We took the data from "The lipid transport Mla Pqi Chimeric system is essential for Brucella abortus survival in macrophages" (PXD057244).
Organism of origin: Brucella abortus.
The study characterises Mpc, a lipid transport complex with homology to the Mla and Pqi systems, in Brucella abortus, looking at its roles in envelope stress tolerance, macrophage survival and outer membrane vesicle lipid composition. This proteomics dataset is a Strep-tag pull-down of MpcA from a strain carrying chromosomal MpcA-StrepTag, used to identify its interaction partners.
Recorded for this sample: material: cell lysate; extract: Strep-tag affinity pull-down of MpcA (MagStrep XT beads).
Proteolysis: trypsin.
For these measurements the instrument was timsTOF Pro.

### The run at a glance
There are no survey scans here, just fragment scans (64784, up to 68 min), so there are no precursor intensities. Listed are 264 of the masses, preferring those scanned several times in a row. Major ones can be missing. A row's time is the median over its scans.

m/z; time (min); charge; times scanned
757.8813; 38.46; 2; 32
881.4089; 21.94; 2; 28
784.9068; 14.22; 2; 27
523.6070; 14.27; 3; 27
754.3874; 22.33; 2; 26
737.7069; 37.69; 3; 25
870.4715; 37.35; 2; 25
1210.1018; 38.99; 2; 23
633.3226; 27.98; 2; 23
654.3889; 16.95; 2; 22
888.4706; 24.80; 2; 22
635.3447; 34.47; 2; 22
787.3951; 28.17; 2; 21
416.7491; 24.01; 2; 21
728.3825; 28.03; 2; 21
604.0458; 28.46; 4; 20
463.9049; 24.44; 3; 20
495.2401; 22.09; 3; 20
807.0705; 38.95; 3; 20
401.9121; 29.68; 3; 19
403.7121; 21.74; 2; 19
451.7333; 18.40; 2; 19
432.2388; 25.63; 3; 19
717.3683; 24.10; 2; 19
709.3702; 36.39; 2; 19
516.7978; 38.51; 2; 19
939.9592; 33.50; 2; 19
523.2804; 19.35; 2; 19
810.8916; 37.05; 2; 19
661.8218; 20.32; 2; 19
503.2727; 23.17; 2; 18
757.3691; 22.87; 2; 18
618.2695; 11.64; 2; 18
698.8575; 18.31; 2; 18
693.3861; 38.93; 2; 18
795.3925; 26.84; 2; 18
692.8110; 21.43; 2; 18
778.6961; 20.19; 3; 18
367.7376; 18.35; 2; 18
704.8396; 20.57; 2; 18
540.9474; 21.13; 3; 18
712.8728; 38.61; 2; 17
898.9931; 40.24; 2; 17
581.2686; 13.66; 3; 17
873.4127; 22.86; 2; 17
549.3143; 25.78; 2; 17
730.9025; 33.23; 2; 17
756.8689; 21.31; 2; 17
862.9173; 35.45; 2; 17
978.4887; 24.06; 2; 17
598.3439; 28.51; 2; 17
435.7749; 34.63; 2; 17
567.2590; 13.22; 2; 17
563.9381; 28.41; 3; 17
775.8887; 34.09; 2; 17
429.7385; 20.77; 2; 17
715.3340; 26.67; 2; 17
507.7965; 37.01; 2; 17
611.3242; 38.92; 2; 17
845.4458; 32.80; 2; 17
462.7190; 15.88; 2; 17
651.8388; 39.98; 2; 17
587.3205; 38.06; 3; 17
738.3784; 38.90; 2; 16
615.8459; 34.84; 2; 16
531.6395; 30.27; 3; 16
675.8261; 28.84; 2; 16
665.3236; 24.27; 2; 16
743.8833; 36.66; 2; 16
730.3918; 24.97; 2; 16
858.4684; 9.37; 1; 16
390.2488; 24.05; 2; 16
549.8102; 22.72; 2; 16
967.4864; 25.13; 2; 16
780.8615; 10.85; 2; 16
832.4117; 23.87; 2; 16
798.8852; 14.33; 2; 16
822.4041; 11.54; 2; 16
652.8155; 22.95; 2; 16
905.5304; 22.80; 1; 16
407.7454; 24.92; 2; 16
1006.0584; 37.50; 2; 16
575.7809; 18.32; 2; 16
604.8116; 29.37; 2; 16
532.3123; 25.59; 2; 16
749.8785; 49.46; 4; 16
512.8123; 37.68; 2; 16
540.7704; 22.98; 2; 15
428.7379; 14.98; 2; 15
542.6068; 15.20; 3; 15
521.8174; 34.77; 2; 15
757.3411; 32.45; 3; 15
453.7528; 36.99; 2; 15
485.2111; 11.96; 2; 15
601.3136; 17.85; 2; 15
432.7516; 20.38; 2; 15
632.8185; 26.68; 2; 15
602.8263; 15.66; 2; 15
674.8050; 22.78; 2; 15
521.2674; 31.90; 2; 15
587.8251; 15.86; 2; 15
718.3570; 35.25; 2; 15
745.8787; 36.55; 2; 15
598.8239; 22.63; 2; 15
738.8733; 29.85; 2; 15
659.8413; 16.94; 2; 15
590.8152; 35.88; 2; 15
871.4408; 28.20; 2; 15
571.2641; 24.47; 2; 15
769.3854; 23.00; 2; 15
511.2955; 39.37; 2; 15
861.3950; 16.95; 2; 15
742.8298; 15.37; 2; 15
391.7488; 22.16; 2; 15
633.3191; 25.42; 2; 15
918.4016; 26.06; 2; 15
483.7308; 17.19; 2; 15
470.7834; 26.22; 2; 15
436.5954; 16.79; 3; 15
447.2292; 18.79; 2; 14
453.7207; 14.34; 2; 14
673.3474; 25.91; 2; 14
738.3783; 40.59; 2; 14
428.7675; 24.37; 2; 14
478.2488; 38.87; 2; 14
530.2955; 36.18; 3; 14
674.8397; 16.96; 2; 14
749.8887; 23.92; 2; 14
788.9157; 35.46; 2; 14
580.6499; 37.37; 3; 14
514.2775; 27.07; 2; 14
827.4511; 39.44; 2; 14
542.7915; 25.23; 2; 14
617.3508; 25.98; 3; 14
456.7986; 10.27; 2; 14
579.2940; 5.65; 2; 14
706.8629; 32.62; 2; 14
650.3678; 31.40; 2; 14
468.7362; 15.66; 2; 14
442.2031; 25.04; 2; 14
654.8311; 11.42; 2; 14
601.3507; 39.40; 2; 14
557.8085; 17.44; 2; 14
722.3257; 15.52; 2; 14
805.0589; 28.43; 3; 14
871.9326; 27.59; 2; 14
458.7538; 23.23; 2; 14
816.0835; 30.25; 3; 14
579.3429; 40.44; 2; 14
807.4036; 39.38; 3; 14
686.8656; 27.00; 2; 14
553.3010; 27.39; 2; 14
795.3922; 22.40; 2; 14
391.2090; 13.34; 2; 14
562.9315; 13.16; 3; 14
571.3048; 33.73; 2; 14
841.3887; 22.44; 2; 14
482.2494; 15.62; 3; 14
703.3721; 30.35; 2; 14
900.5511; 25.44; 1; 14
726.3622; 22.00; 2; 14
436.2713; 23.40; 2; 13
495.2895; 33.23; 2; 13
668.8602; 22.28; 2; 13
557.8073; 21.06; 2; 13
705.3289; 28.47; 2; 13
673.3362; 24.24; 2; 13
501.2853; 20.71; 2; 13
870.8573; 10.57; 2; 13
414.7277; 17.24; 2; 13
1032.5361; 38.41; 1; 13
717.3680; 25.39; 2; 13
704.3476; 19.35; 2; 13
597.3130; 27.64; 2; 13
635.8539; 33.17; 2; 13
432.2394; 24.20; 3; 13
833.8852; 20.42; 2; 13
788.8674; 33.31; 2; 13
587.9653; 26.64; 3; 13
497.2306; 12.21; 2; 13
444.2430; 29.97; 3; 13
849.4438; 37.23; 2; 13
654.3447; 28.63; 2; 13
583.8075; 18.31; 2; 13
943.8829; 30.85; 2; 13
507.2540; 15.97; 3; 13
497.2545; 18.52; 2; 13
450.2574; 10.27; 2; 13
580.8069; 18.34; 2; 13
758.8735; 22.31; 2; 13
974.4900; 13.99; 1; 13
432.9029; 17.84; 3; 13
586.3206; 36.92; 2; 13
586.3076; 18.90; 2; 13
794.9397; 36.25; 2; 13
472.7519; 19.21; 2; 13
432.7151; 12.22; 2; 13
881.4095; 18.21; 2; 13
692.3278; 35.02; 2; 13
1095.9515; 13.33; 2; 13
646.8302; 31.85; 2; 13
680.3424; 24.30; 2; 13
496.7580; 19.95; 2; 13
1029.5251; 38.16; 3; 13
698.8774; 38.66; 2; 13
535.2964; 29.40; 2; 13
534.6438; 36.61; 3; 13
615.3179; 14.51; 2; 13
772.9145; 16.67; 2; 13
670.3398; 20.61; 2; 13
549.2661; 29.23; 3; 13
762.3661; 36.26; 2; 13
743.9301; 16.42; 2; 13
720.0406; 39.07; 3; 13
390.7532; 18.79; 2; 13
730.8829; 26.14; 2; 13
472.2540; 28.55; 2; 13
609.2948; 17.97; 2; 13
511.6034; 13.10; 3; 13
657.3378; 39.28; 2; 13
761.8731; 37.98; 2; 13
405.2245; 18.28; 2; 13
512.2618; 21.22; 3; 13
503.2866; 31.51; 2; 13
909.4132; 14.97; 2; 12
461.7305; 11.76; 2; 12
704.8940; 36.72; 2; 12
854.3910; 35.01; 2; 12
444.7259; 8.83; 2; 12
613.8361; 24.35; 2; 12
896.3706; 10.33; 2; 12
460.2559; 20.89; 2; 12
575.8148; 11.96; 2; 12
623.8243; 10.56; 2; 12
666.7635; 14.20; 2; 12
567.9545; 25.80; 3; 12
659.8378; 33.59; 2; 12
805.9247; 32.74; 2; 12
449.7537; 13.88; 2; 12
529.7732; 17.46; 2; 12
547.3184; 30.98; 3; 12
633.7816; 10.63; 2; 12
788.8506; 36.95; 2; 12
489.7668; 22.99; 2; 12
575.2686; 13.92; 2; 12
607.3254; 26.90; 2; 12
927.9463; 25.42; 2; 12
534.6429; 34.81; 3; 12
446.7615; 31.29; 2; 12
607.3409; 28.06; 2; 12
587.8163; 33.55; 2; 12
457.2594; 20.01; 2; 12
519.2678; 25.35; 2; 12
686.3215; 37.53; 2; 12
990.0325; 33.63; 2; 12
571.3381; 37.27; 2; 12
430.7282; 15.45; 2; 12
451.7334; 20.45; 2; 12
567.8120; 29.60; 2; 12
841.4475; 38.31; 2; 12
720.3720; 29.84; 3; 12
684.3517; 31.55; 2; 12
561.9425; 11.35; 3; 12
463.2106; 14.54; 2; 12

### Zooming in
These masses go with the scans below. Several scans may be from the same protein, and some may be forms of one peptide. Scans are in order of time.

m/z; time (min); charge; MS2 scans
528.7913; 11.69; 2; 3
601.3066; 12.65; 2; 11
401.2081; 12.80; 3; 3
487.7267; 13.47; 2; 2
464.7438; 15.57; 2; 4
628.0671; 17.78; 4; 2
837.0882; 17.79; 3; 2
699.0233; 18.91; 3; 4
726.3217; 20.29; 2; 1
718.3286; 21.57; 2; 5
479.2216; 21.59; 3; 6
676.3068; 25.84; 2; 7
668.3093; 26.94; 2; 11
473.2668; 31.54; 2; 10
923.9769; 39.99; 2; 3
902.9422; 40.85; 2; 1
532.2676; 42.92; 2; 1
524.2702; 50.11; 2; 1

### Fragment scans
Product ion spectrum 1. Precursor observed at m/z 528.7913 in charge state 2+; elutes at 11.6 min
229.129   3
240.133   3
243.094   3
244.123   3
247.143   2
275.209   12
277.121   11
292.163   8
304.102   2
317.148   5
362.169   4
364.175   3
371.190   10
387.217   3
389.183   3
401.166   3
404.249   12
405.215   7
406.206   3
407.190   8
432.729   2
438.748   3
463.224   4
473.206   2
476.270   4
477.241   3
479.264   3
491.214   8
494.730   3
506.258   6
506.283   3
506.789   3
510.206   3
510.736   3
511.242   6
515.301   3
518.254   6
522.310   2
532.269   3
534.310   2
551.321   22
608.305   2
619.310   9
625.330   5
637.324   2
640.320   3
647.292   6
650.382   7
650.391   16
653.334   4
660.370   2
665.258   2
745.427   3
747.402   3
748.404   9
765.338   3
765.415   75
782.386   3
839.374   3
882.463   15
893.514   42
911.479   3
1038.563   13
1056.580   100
Peak annotations: 275.209 y2; 404.249 y3; 551.321 y4; 650.391 y5; 765.415 y6; 893.514 y7; 292.163 b2; 407.190 b3; 506.258 b4; 653.334 b5; 782.386 b6; 747.402 y6-H2O; 438.748 y7-NH3^2+; 389.183 b3-H2O; 765.338 b6-NH3; 1056.580 precursor; 247.143 internal VF; 277.121 internal FE; 405.215 internal FEK; 491.214 internal DVFE
Rank 1: YKDVFEKK, probability 0.99
From: Dihydrolipoyllysine-residue succinyltransferase component of 2-oxoglutarate dehydrogenase complex (sucB, Q57AX6)

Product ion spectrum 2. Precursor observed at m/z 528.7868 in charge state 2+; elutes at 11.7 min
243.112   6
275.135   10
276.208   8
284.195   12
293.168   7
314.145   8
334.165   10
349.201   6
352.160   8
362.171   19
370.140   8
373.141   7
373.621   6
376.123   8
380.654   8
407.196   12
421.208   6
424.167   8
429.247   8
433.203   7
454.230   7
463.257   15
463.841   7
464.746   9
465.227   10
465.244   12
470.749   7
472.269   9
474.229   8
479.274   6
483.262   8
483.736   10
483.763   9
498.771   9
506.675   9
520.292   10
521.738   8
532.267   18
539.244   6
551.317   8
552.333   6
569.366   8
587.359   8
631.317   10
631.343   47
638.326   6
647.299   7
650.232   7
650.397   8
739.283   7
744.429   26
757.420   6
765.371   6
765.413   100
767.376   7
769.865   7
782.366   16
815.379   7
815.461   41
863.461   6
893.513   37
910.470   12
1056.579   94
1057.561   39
Same precursor as scan 1 and at about the same time. Recurring here: that scan's b3, y4, y5, y6 and y7.
Peak annotations: 551.317 y4; 650.397 y5; 765.413 y6; 893.513 y7; 407.196 b3; 782.366 b6; 910.470 b7; 275.135 b2-NH3; 1056.579 precursor; 362.171 internal DVF
Rank 1: YKDVFEKK, probability 0.90
From: Dihydrolipoyllysine-residue succinyltransferase component of 2-oxoglutarate dehydrogenase complex (sucB, Q57AX6)

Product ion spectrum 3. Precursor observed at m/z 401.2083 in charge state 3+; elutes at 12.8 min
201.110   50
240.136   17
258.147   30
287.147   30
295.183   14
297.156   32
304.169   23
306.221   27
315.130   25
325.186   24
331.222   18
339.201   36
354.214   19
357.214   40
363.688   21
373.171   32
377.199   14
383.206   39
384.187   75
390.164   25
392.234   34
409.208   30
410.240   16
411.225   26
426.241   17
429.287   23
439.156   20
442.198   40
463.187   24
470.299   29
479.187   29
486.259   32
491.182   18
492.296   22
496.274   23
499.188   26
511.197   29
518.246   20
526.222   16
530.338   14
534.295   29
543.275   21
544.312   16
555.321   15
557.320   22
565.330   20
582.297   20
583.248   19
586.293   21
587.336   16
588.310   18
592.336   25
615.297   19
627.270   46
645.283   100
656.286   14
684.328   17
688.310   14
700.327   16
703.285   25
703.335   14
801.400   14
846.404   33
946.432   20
Peak annotations: 201.110 y3^2+; 645.283 y5; 357.214 b3; 557.320 b5; 801.400 b7; 383.206 y3-H2O; 384.187 y3-NH3; 627.270 y5-H2O; 339.201 b3-H2O; 426.241 b4-H2O
Rank 1: VKESLEDPER, probability 0.90
From: Dihydrolipoyllysine-residue succinyltransferase component of 2-oxoglutarate dehydrogenase complex (sucB, Q57AX6)

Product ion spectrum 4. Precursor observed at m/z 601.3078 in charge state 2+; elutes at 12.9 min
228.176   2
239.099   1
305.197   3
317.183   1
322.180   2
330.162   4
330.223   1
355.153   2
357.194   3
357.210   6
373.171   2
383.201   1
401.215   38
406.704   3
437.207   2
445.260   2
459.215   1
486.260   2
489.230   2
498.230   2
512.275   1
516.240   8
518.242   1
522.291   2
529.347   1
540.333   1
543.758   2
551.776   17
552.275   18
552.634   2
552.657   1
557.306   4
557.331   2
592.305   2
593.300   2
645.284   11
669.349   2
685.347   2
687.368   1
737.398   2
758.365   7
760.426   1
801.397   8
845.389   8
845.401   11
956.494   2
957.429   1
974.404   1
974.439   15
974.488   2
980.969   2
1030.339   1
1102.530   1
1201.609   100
The same neutral mass as scan 3, in a different charge state and at about the same time. Recurring here: that scan's b3, b5, b7 and y5.
Peak annotations: 401.215 y3; 516.240 y4; 645.284 y5; 758.365 y6; 845.401 y7; 974.439 y8; 1102.530 y9; 551.776 y9^2+; 357.210 b3; 557.331 b5; 801.397 b7; 383.201 y3-H2O; 498.230 y4-H2O; 957.429 y8-NH3; 669.349 b6-NH3; 592.305 precursor-H2O^2+; 1201.609 precursor; 552.275 y9^2+ M+1
Rank 1: VKESLEDPER, probability 0.99
From: Dihydrolipoyllysine-residue succinyltransferase component of 2-oxoglutarate dehydrogenase complex (sucB, Q57AX6)

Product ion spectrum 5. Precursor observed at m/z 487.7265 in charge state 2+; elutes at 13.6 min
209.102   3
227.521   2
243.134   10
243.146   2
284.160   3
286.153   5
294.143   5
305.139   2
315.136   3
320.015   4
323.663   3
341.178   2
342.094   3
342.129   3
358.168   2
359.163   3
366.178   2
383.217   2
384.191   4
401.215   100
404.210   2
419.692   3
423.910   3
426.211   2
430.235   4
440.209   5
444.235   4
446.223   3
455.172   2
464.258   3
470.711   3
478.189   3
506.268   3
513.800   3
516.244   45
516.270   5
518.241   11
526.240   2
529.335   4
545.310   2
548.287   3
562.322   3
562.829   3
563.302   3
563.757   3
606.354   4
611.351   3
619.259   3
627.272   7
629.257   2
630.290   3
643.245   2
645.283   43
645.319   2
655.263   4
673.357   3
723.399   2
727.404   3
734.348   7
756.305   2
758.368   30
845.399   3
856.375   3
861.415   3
Relative to scan 4, the neutral mass is about 227.16 Da lighter. The peaks in common include scan 4's y3, y4, y5, y6 and y7.
Peak annotations: 401.215 y3; 516.244 y4; 645.283 y5; 758.368 y6; 845.399 y7; 286.153 y2-H2O; 384.191 y3-NH3; 627.272 y5-H2O; 243.134 internal LE; 342.129 internal EDP
Rank 1: ESLEDPER, probability 0.99
From: Dihydrolipoyllysine-residue succinyltransferase component of 2-oxoglutarate dehydrogenase complex (sucB, Q57AX6)

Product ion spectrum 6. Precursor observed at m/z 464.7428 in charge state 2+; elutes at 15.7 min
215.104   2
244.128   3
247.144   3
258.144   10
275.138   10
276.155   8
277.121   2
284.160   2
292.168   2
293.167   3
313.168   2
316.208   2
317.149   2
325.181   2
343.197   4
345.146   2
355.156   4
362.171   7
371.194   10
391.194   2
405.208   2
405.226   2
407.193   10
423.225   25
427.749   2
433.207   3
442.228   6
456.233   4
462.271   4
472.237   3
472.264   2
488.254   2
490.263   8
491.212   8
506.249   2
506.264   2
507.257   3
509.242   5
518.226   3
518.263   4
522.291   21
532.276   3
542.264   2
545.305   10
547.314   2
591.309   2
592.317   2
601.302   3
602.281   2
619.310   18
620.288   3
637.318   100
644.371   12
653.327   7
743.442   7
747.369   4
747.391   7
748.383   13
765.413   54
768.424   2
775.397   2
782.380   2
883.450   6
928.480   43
Compared with scan 2, the neutral mass is about 128.09 Da lighter. Shared peaks include that scan's b3 and b6. Shifted by that mass: that scan's y4 to 423.225 (y3 here), y6 to 637.318 (y5 here), y7 to 765.413 (y6 here).
Peak annotations: 276.155 y2; 423.225 y3; 522.291 y4; 637.318 y5; 765.413 y6; 292.168 b2; 407.193 b3; 506.264 b4; 653.327 b5; 782.380 b6; 258.144 y2-H2O; 405.208 y3-H2O; 619.310 y5-H2O; 620.288 y5-NH3; 747.391 y6-H2O; 748.383 y6-NH3; 275.138 b2-NH3; 488.254 b4-H2O; 456.233 precursor-NH3^2+; 928.480 precursor; 215.104 internal DV; 244.128 internal KD; 247.144 internal VF; 277.121 internal FE; 343.197 internal KDV; 362.171 internal DVF; 490.263 internal KDVF; 491.212 internal DVFE
Rank 1: YKDVFEK, probability 0.99
From: Dihydrolipoyllysine-residue succinyltransferase component of 2-oxoglutarate dehydrogenase complex (sucB, Q57AX6)

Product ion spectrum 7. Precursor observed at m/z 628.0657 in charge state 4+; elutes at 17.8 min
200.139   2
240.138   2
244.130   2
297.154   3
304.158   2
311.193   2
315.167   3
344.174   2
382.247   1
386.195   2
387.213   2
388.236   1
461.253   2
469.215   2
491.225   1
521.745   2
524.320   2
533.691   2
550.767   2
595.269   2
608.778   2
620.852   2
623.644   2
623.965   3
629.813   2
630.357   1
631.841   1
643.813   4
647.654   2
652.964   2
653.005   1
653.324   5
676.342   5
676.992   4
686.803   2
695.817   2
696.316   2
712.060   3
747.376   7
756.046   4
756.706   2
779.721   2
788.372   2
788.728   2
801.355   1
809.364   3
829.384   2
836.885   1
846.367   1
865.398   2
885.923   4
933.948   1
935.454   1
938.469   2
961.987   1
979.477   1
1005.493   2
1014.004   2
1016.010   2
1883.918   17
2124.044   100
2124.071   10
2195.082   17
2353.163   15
Peak annotations: 304.158 y2; 676.342 y5; 747.376 y6; 695.817 y13^2+; 1014.004 y20^2+; 2124.044 y21; 2195.082 y22; 756.046 y23^3+; 2353.163 y24; 244.130 b3; 315.167 b4; 686.803 y13-H2O^2+; 885.923 y17-NH3^2+; 933.948 y18-H2O^2+; 1005.493 y20-NH3^2+; 297.154 b4-H2O; 696.316 y13^2+ M+1
Rank 1: GVSAAPAAPVAARPASSADDASREER, probability 0.90
From: Dihydrolipoyllysine-residue succinyltransferase component of 2-oxoglutarate dehydrogenase complex (sucB, Q57AX6)

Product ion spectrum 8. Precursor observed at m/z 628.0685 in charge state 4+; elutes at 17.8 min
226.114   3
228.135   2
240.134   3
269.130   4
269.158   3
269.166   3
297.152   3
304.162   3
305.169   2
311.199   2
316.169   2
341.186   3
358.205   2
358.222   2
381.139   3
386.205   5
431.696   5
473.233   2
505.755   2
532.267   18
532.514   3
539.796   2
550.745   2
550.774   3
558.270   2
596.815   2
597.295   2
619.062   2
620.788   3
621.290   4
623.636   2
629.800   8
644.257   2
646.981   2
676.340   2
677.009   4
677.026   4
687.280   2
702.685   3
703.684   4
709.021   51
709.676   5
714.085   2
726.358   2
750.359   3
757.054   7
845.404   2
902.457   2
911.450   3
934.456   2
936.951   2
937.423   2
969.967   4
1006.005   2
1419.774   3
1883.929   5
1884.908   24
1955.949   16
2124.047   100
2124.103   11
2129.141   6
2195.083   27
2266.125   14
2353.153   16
Same precursor as scan 7 and at about the same time. The peaks in common include that scan's y2, y5, y21, y22 and y24.
Peak annotations: 304.162 y2; 676.340 y5; 226.114 y5^3+; 1884.908 y18; 1955.949 y19; 2124.047 y21; 2195.083 y22; 2266.125 y23; 2353.153 y24; 386.205 b5; 934.456 y18-NH3^2+; 969.967 y19-NH3^2+; 240.134 internal AAP
Rank 1: GVSAAPAAPVAARPASSADDASREER, probability 0.90
From: Dihydrolipoyllysine-residue succinyltransferase component of 2-oxoglutarate dehydrogenase complex (sucB, Q57AX6)

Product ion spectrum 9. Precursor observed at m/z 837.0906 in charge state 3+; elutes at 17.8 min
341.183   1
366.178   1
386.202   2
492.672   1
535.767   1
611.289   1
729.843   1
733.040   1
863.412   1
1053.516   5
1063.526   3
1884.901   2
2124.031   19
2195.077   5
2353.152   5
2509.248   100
Same neutral mass as scan 8, at another charge and at about the same time. Recurring here: scan 8's b5, y18, y21, y22 and y24.
Peak annotations: 1884.901 y18; 2124.031 y21; 2195.077 y22; 2353.152 y24; 386.202 b5; 1053.516 y21-H2O^2+
Rank 1: GVSAAPAAPVAARPASSADDASREER, probability 0.60; or another sequence or form, probability 0.40
From: Dihydrolipoyllysine-residue succinyltransferase component of 2-oxoglutarate dehydrogenase complex (sucB, Q57AX6), if the peptide is right

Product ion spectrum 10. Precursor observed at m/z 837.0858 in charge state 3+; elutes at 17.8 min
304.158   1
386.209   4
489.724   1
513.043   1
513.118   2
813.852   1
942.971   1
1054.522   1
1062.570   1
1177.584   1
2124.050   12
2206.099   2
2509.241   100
Same neutral mass as scan 8, at another charge and at about the same time. Shared peaks include that scan's b5, y2 and y21.
Peak annotations: 304.158 y2; 942.971 y18^2+; 2124.050 y21; 386.209 b5; 2206.099 b24; 2509.241 precursor
Rank 1: GVSAAPAAPVAARPASSADDASREER, probability 0.60; or another sequence or form, probability 0.40
From: Dihydrolipoyllysine-residue succinyltransferase component of 2-oxoglutarate dehydrogenase complex (sucB, Q57AX6), if the peptide is right

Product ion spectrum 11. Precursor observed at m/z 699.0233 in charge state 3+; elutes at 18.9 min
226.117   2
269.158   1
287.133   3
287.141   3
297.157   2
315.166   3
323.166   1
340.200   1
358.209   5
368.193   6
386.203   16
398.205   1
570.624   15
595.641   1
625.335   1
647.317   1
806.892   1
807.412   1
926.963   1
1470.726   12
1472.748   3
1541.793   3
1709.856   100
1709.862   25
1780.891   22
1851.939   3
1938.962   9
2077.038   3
Relative to scan 7, the neutral mass is about 414.19 Da lighter. Recurring here: scan 7's b4. Moved by the same mass: that scan's y21 to 1709.856 (y18 here), y22 to 1780.891 (y19 here), y24 to 1938.962 (y21 here).
Peak annotations: 1470.726 y15; 1709.856 y18; 1780.891 y19; 1851.939 y20; 1938.962 y21; 315.166 b4; 386.203 b5; 625.335 b8; 226.117 b3-H2O; 297.157 b4-H2O; 368.193 b5-H2O; 358.209 a5
Rank 1: GVSAAPAAPVAARPASSADDASR, probability 0.90
From: Dihydrolipoyllysine-residue succinyltransferase component of 2-oxoglutarate dehydrogenase complex (sucB, Q57AX6)

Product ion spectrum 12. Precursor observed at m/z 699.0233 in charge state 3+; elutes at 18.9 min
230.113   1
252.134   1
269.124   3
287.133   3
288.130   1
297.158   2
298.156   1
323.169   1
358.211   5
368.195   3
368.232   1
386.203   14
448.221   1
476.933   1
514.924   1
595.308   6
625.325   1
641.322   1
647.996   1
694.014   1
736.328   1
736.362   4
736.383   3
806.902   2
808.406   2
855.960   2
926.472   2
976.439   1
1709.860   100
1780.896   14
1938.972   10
Same precursor as scan 11 and at about the same time. Shared peaks include that scan's b5, b8, y18, y19 and y21.
Peak annotations: 448.221 y4; 976.439 y10; 806.902 y17^2+; 1709.860 y18; 1780.896 y19; 926.472 y20^2+; 1938.972 y21; 386.203 b5; 625.325 b8; 297.158 b4-H2O; 368.195 b5-H2O; 358.211 a5; 230.113 internal SAA
Rank 1: GVSAAPAAPVAARPASSADDASR, probability 0.90
From: Dihydrolipoyllysine-residue succinyltransferase component of 2-oxoglutarate dehydrogenase complex (sucB, Q57AX6)

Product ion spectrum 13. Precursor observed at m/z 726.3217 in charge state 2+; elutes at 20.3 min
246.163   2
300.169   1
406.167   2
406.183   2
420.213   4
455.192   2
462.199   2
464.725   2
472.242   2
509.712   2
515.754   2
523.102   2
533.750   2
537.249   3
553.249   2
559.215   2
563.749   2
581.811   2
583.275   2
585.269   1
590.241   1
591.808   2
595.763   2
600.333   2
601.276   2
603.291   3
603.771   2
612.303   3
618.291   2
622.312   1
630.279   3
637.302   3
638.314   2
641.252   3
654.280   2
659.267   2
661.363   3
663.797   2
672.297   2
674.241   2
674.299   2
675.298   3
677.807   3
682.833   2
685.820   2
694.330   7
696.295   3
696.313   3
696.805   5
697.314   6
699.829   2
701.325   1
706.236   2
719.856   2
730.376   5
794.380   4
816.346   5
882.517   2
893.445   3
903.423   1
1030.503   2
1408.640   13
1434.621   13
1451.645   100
Peak annotations: 420.213 y4; 794.380 y8; 893.445 y9; 1030.503 y10; 515.754 y10^2+; 559.215 b4; 595.763 b11^2+; 730.376 y8-CH4SO; 641.252 b5-NH3; 694.330 precursor-CH4SO^2+; 1451.645 precursor
Rank 1: NFC[+57.0215]HVGM[+15.9949]AVGTDK, probability 0.90
From: Dihydrolipoyllysine-residue succinyltransferase component of 2-oxoglutarate dehydrogenase complex (sucB, Q57AX6)

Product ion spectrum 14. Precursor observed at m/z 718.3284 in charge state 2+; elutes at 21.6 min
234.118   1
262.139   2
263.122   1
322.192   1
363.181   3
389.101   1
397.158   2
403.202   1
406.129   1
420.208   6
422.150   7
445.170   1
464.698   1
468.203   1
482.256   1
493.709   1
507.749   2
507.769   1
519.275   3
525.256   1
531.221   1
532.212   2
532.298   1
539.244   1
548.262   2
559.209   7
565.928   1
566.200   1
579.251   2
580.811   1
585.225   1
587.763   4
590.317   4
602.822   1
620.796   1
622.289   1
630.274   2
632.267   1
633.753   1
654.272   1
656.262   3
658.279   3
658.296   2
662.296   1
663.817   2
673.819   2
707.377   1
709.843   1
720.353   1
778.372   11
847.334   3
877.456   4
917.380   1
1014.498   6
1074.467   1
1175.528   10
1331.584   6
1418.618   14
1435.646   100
Compared with scan 13, the neutral mass is about 15.99 Da lighter. Shared peaks include scan 13's b4 and y4. Moved by the same mass, divided by the ion's charge: scan 13's b11^2+ to 587.763, y9 to 877.456, y10 to 1014.498, y10^2+ to 507.749.
Peak annotations: 262.139 y2; 363.181 y3; 420.208 y4; 519.275 y5; 590.317 y6; 778.372 y8; 877.456 y9; 1014.498 y10; 507.749 y10^2+; 422.150 b3; 559.209 b4; 658.279 b5; 917.380 b8; 587.763 b11^2+; 579.251 b11-NH3^2+; 1435.646 precursor
Rank 1: NFC[+57.0215]HVGMAVGTDK, probability 0.99
From: Dihydrolipoyllysine-residue succinyltransferase component of 2-oxoglutarate dehydrogenase complex (sucB, Q57AX6)

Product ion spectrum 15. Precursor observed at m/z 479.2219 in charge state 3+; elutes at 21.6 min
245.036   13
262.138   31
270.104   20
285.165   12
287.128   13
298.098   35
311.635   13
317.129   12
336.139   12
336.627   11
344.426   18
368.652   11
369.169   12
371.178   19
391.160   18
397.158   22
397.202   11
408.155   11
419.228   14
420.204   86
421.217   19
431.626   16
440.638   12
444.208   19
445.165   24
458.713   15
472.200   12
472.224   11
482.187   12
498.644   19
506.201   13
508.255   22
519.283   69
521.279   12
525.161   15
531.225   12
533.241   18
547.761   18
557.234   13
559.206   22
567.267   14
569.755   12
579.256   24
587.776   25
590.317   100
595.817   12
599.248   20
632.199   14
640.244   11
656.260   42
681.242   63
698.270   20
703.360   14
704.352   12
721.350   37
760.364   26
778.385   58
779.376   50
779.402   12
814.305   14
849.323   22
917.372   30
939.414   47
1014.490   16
Same neutral mass as scan 14, in a different charge state and at about the same time. The peaks in common include scan 14's b4, b8, y2, y4, y5, y6, y8 and y10.
Peak annotations: 262.138 y2; 420.204 y4; 519.283 y5; 590.317 y6; 721.350 y7; 778.385 y8; 1014.490 y10; 587.776 y11^2+; 559.206 b4; 917.372 b8; 760.364 y8-H2O; 698.270 b6-NH3; 579.256 b11-NH3^2+; 445.165 internal FC[+57.0215]H
Rank 1: NFC[+57.0215]HVGMAVGTDK, probability 0.99
From: Dihydrolipoyllysine-residue succinyltransferase component of 2-oxoglutarate dehydrogenase complex (sucB, Q57AX6)

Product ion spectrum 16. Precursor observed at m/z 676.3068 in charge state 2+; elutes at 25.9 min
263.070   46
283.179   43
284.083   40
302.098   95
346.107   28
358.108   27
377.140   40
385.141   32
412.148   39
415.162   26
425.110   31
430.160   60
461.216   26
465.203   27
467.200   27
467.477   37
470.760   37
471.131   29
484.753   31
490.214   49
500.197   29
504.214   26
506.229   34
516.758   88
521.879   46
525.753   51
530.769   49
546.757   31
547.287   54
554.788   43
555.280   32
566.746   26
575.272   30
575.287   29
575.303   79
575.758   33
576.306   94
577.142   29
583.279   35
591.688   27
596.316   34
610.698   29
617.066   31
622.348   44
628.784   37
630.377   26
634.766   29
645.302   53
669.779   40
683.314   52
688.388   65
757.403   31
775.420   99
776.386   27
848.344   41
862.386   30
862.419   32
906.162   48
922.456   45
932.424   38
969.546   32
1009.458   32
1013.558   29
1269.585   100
Peak annotations: 575.303 y5; 688.388 y6; 775.420 y7; 922.456 y8; 525.753 y9^2+; 583.279 y10^2+; 302.098 b3; 430.160 b4; 848.344 b8; 757.403 y7-H2O; 516.758 y9-H2O^2+; 412.148 b4-H2O
Rank 1: DADQM[+15.9949]SIAEVEK, probability 0.99
From: Dihydrolipoyllysine-residue succinyltransferase component of 2-oxoglutarate dehydrogenase complex (sucB, Q57AX6)

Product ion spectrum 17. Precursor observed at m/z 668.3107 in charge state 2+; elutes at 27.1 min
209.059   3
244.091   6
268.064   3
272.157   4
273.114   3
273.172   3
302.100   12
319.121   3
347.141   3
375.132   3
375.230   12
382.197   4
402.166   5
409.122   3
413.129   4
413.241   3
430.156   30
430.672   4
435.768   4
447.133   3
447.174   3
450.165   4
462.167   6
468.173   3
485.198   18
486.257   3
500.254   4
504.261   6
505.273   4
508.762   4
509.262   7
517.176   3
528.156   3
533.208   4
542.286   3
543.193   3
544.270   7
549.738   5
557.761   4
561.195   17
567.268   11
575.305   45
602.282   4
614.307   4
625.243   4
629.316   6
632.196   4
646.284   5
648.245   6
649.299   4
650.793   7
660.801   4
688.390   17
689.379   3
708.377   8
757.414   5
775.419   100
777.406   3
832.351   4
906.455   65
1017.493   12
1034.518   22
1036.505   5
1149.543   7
Compared with scan 16, the neutral mass is about 15.99 Da lighter. The peaks in common include that scan's b3, b4, y5, y6 and y7. Shifted by that mass: scan 16's b8 to 832.351, y8 to 906.455.
Peak annotations: 375.230 y3; 504.261 y4; 575.305 y5; 688.390 y6; 775.419 y7; 906.455 y8; 1034.518 y9; 1149.543 y10; 302.100 b3; 430.156 b4; 561.195 b5; 832.351 b8; 486.257 y4-H2O; 757.414 y7-H2O; 1017.493 y9-NH3; 508.762 y9-H2O^2+; 602.282 y11-NH3^2+; 413.129 b4-NH3; 543.193 b5-H2O; 244.091 internal DQ; 375.132 internal DQM; 413.241 internal IAEV; 462.167 internal DQMS
Rank 1: DADQMSIAEVEK, probability 0.99
From: Dihydrolipoyllysine-residue succinyltransferase component of 2-oxoglutarate dehydrogenase complex (sucB, Q57AX6)

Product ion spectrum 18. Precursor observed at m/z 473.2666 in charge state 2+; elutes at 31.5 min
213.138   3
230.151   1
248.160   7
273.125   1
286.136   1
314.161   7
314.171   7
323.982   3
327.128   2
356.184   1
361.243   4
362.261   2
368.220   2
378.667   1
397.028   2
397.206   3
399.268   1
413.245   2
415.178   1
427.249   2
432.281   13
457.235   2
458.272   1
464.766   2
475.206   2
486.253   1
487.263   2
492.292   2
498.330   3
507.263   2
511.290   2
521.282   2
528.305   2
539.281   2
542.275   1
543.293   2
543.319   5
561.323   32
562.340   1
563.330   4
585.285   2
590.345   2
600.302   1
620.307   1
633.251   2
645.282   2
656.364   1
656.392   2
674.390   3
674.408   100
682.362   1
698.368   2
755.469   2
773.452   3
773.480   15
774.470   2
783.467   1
Peak annotations: 248.160 y2; 361.243 y3; 432.281 y4; 561.323 y5; 674.408 y6; 773.480 y7; 585.285 b6; 698.368 b7; 230.151 y2-H2O; 543.319 y5-H2O; 656.392 y6-H2O; 755.469 y7-H2O; 314.171 internal LEA
Rank 1: GDVLEAITK, probability 0.99
From: Dihydrolipoyllysine-residue succinyltransferase component of 2-oxoglutarate dehydrogenase complex (sucB, Q57AX6)

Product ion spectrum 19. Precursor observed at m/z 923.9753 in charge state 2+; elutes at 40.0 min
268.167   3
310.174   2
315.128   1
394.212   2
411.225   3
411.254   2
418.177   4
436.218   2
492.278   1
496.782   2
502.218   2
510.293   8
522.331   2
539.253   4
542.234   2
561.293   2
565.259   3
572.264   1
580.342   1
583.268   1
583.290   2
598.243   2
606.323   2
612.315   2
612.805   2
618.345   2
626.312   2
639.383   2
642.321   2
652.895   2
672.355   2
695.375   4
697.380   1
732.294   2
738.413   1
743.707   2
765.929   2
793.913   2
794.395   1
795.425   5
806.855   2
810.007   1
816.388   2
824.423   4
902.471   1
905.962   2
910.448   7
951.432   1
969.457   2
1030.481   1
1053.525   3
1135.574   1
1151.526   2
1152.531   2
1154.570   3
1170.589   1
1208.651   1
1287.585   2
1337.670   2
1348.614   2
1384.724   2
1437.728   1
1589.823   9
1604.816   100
Peak annotations: 310.174 y2; 522.331 y4; 738.413 y6; 795.425 y7; 910.448 y8; 612.315 y11^2+; 1337.670 y12; 1604.816 y15; 411.225 b4; 510.293 b5; 695.375 b7; 824.423 b8; 1135.574 y10-NH3; 793.913 y15-H2O^2+; 794.395 y15-NH3^2+; 492.278 b5-H2O; 606.323 b6-H2O; 268.167 internal PAV
Rank 1: EIPAVNAEIDGTDIVYK, probability 0.99
From: Dihydrolipoyllysine-residue succinyltransferase component of 2-oxoglutarate dehydrogenase complex (sucB, Q57AX6)

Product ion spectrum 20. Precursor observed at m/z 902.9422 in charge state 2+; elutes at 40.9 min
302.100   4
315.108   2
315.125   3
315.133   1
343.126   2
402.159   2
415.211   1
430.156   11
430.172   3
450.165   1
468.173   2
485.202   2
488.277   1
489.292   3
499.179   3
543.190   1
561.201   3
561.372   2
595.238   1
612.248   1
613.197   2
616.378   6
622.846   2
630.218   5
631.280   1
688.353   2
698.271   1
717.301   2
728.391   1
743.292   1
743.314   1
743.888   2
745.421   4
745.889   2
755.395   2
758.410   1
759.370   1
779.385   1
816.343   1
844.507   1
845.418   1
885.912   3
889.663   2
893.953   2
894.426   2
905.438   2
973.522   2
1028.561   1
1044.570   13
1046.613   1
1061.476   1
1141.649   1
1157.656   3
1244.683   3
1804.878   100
Against scan 17, this peptide measures about 469.26 Da heavier. Recurring here: that scan's b3, b4 and b5. Shifted by that mass: scan 17's y4 to 973.522 (y8 here), y5 to 1044.570 (y9 here), y6 to 1157.656 (y10 here), y7 to 1244.683 (y11 here).
Peak annotations: 488.277 y4; 616.378 y5; 745.421 y6; 973.522 y8; 1044.570 y9; 1157.656 y10; 1244.683 y11; 622.846 y11^2+; 688.353 y12^2+; 845.418 y15^2+; 302.100 b3; 430.156 b4; 561.201 b5; 728.391 y6-NH3; 743.888 y13-NH3^2+; 543.190 b5-H2O; 630.218 b6-H2O; 743.292 b7-H2O; 402.159 a4; 893.953 precursor-H2O^2+; 894.426 precursor-NH3^2+; 1804.878 precursor
Rank 1: DADQMSIAEVEKELAR, probability 0.99
From: Dihydrolipoyllysine-residue succinyltransferase component of 2-oxoglutarate dehydrogenase complex (sucB, Q57AX6)

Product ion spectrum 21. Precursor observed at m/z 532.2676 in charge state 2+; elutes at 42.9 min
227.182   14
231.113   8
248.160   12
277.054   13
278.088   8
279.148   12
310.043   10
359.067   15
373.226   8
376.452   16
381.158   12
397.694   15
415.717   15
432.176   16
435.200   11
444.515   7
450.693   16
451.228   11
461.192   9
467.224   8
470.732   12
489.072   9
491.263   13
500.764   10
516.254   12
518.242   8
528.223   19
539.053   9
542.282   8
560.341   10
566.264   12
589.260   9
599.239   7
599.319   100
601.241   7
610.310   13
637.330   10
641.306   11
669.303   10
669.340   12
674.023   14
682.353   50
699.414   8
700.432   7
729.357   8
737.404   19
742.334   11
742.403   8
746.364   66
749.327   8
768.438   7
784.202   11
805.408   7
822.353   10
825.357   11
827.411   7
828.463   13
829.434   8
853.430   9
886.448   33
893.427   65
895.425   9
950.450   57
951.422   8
Peak annotations: 248.160 y2; 599.319 y5; 746.364 y6; 893.427 y7; 950.450 y8; 669.303 b6; 682.353 y6-CH4SO; 886.448 y8-CH4SO; 853.430 b8-CH4SO
Rank 1: LGFM[+15.9949]GFFTK, probability 0.99
From: Dihydrolipoyllysine-residue succinyltransferase component of 2-oxoglutarate dehydrogenase complex (sucB, Q57AX6)

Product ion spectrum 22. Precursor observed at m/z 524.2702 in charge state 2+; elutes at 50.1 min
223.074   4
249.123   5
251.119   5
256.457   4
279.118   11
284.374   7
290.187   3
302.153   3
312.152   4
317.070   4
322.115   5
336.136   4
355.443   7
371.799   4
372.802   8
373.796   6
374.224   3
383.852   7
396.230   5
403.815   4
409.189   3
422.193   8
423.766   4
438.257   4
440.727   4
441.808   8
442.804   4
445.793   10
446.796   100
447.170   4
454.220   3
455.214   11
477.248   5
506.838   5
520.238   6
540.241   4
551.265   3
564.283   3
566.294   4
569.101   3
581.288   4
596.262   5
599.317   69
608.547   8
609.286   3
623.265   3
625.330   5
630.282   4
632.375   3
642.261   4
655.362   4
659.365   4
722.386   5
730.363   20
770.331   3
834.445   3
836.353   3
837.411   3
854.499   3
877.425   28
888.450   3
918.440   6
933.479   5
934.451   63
Compared with scan 21, the neutral mass is about 15.99 Da lighter. Shared peaks include scan 21's y5. Moved by the same mass: scan 21's y6 to 730.363, y7 to 877.425, y8 to 934.451.
Peak annotations: 599.317 y5; 730.363 y6; 877.425 y7; 934.451 y8; 290.187 a3; 336.136 internal GFM
Rank 1: LGFMGFFTK, probability 0.99
From: Dihydrolipoyllysine-residue succinyltransferase component of 2-oxoglutarate dehydrogenase complex (sucB, Q57AX6)

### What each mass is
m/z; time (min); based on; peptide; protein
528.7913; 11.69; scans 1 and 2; YKDVFEKK; sucB
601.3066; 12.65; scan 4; VKESLEDPER; sucB
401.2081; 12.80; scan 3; VKESLEDPER; sucB
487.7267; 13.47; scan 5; ESLEDPER; sucB
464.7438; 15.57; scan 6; YKDVFEK; sucB
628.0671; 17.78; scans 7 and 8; GVSAAPAAPVAARPASSADDASREER; sucB
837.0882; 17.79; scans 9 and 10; GVSAAPAAPVAARPASSADDASREER (uncertain); sucB, if the peptide is right
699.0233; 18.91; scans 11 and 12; GVSAAPAAPVAARPASSADDASR; sucB
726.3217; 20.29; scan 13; NFC[+57.0215]HVGM[+15.9949]AVGTDK; sucB
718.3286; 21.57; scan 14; NFC[+57.0215]HVGMAVGTDK; sucB
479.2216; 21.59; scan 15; NFC[+57.0215]HVGMAVGTDK; sucB
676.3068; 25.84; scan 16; DADQM[+15.9949]SIAEVEK; sucB
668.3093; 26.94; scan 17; DADQMSIAEVEK; sucB
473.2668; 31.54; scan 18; GDVLEAITK; sucB
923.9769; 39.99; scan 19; EIPAVNAEIDGTDIVYK; sucB
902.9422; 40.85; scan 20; DADQMSIAEVEKELAR; sucB
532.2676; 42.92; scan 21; LGFM[+15.9949]GFFTK; sucB
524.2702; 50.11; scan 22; LGFMGFFTK; sucB

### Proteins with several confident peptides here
- Scans 1, 2, 3, 4, 5, 6, 7, 8, 11, 12, 13, 14, 15, 16, 17, 18, 19, 20, 21 and 22: 12 peptides of Dihydrolipoyllysine-residue succinyltransferase component of 2-oxoglutarate dehydrogenase complex (sucB, Q57AX6). These scans cover residues 147-181, 223-230, 235-243, 251-280, 289-304 and 394-403 of its 408 residues. Scans 9 and 10 may belong here too.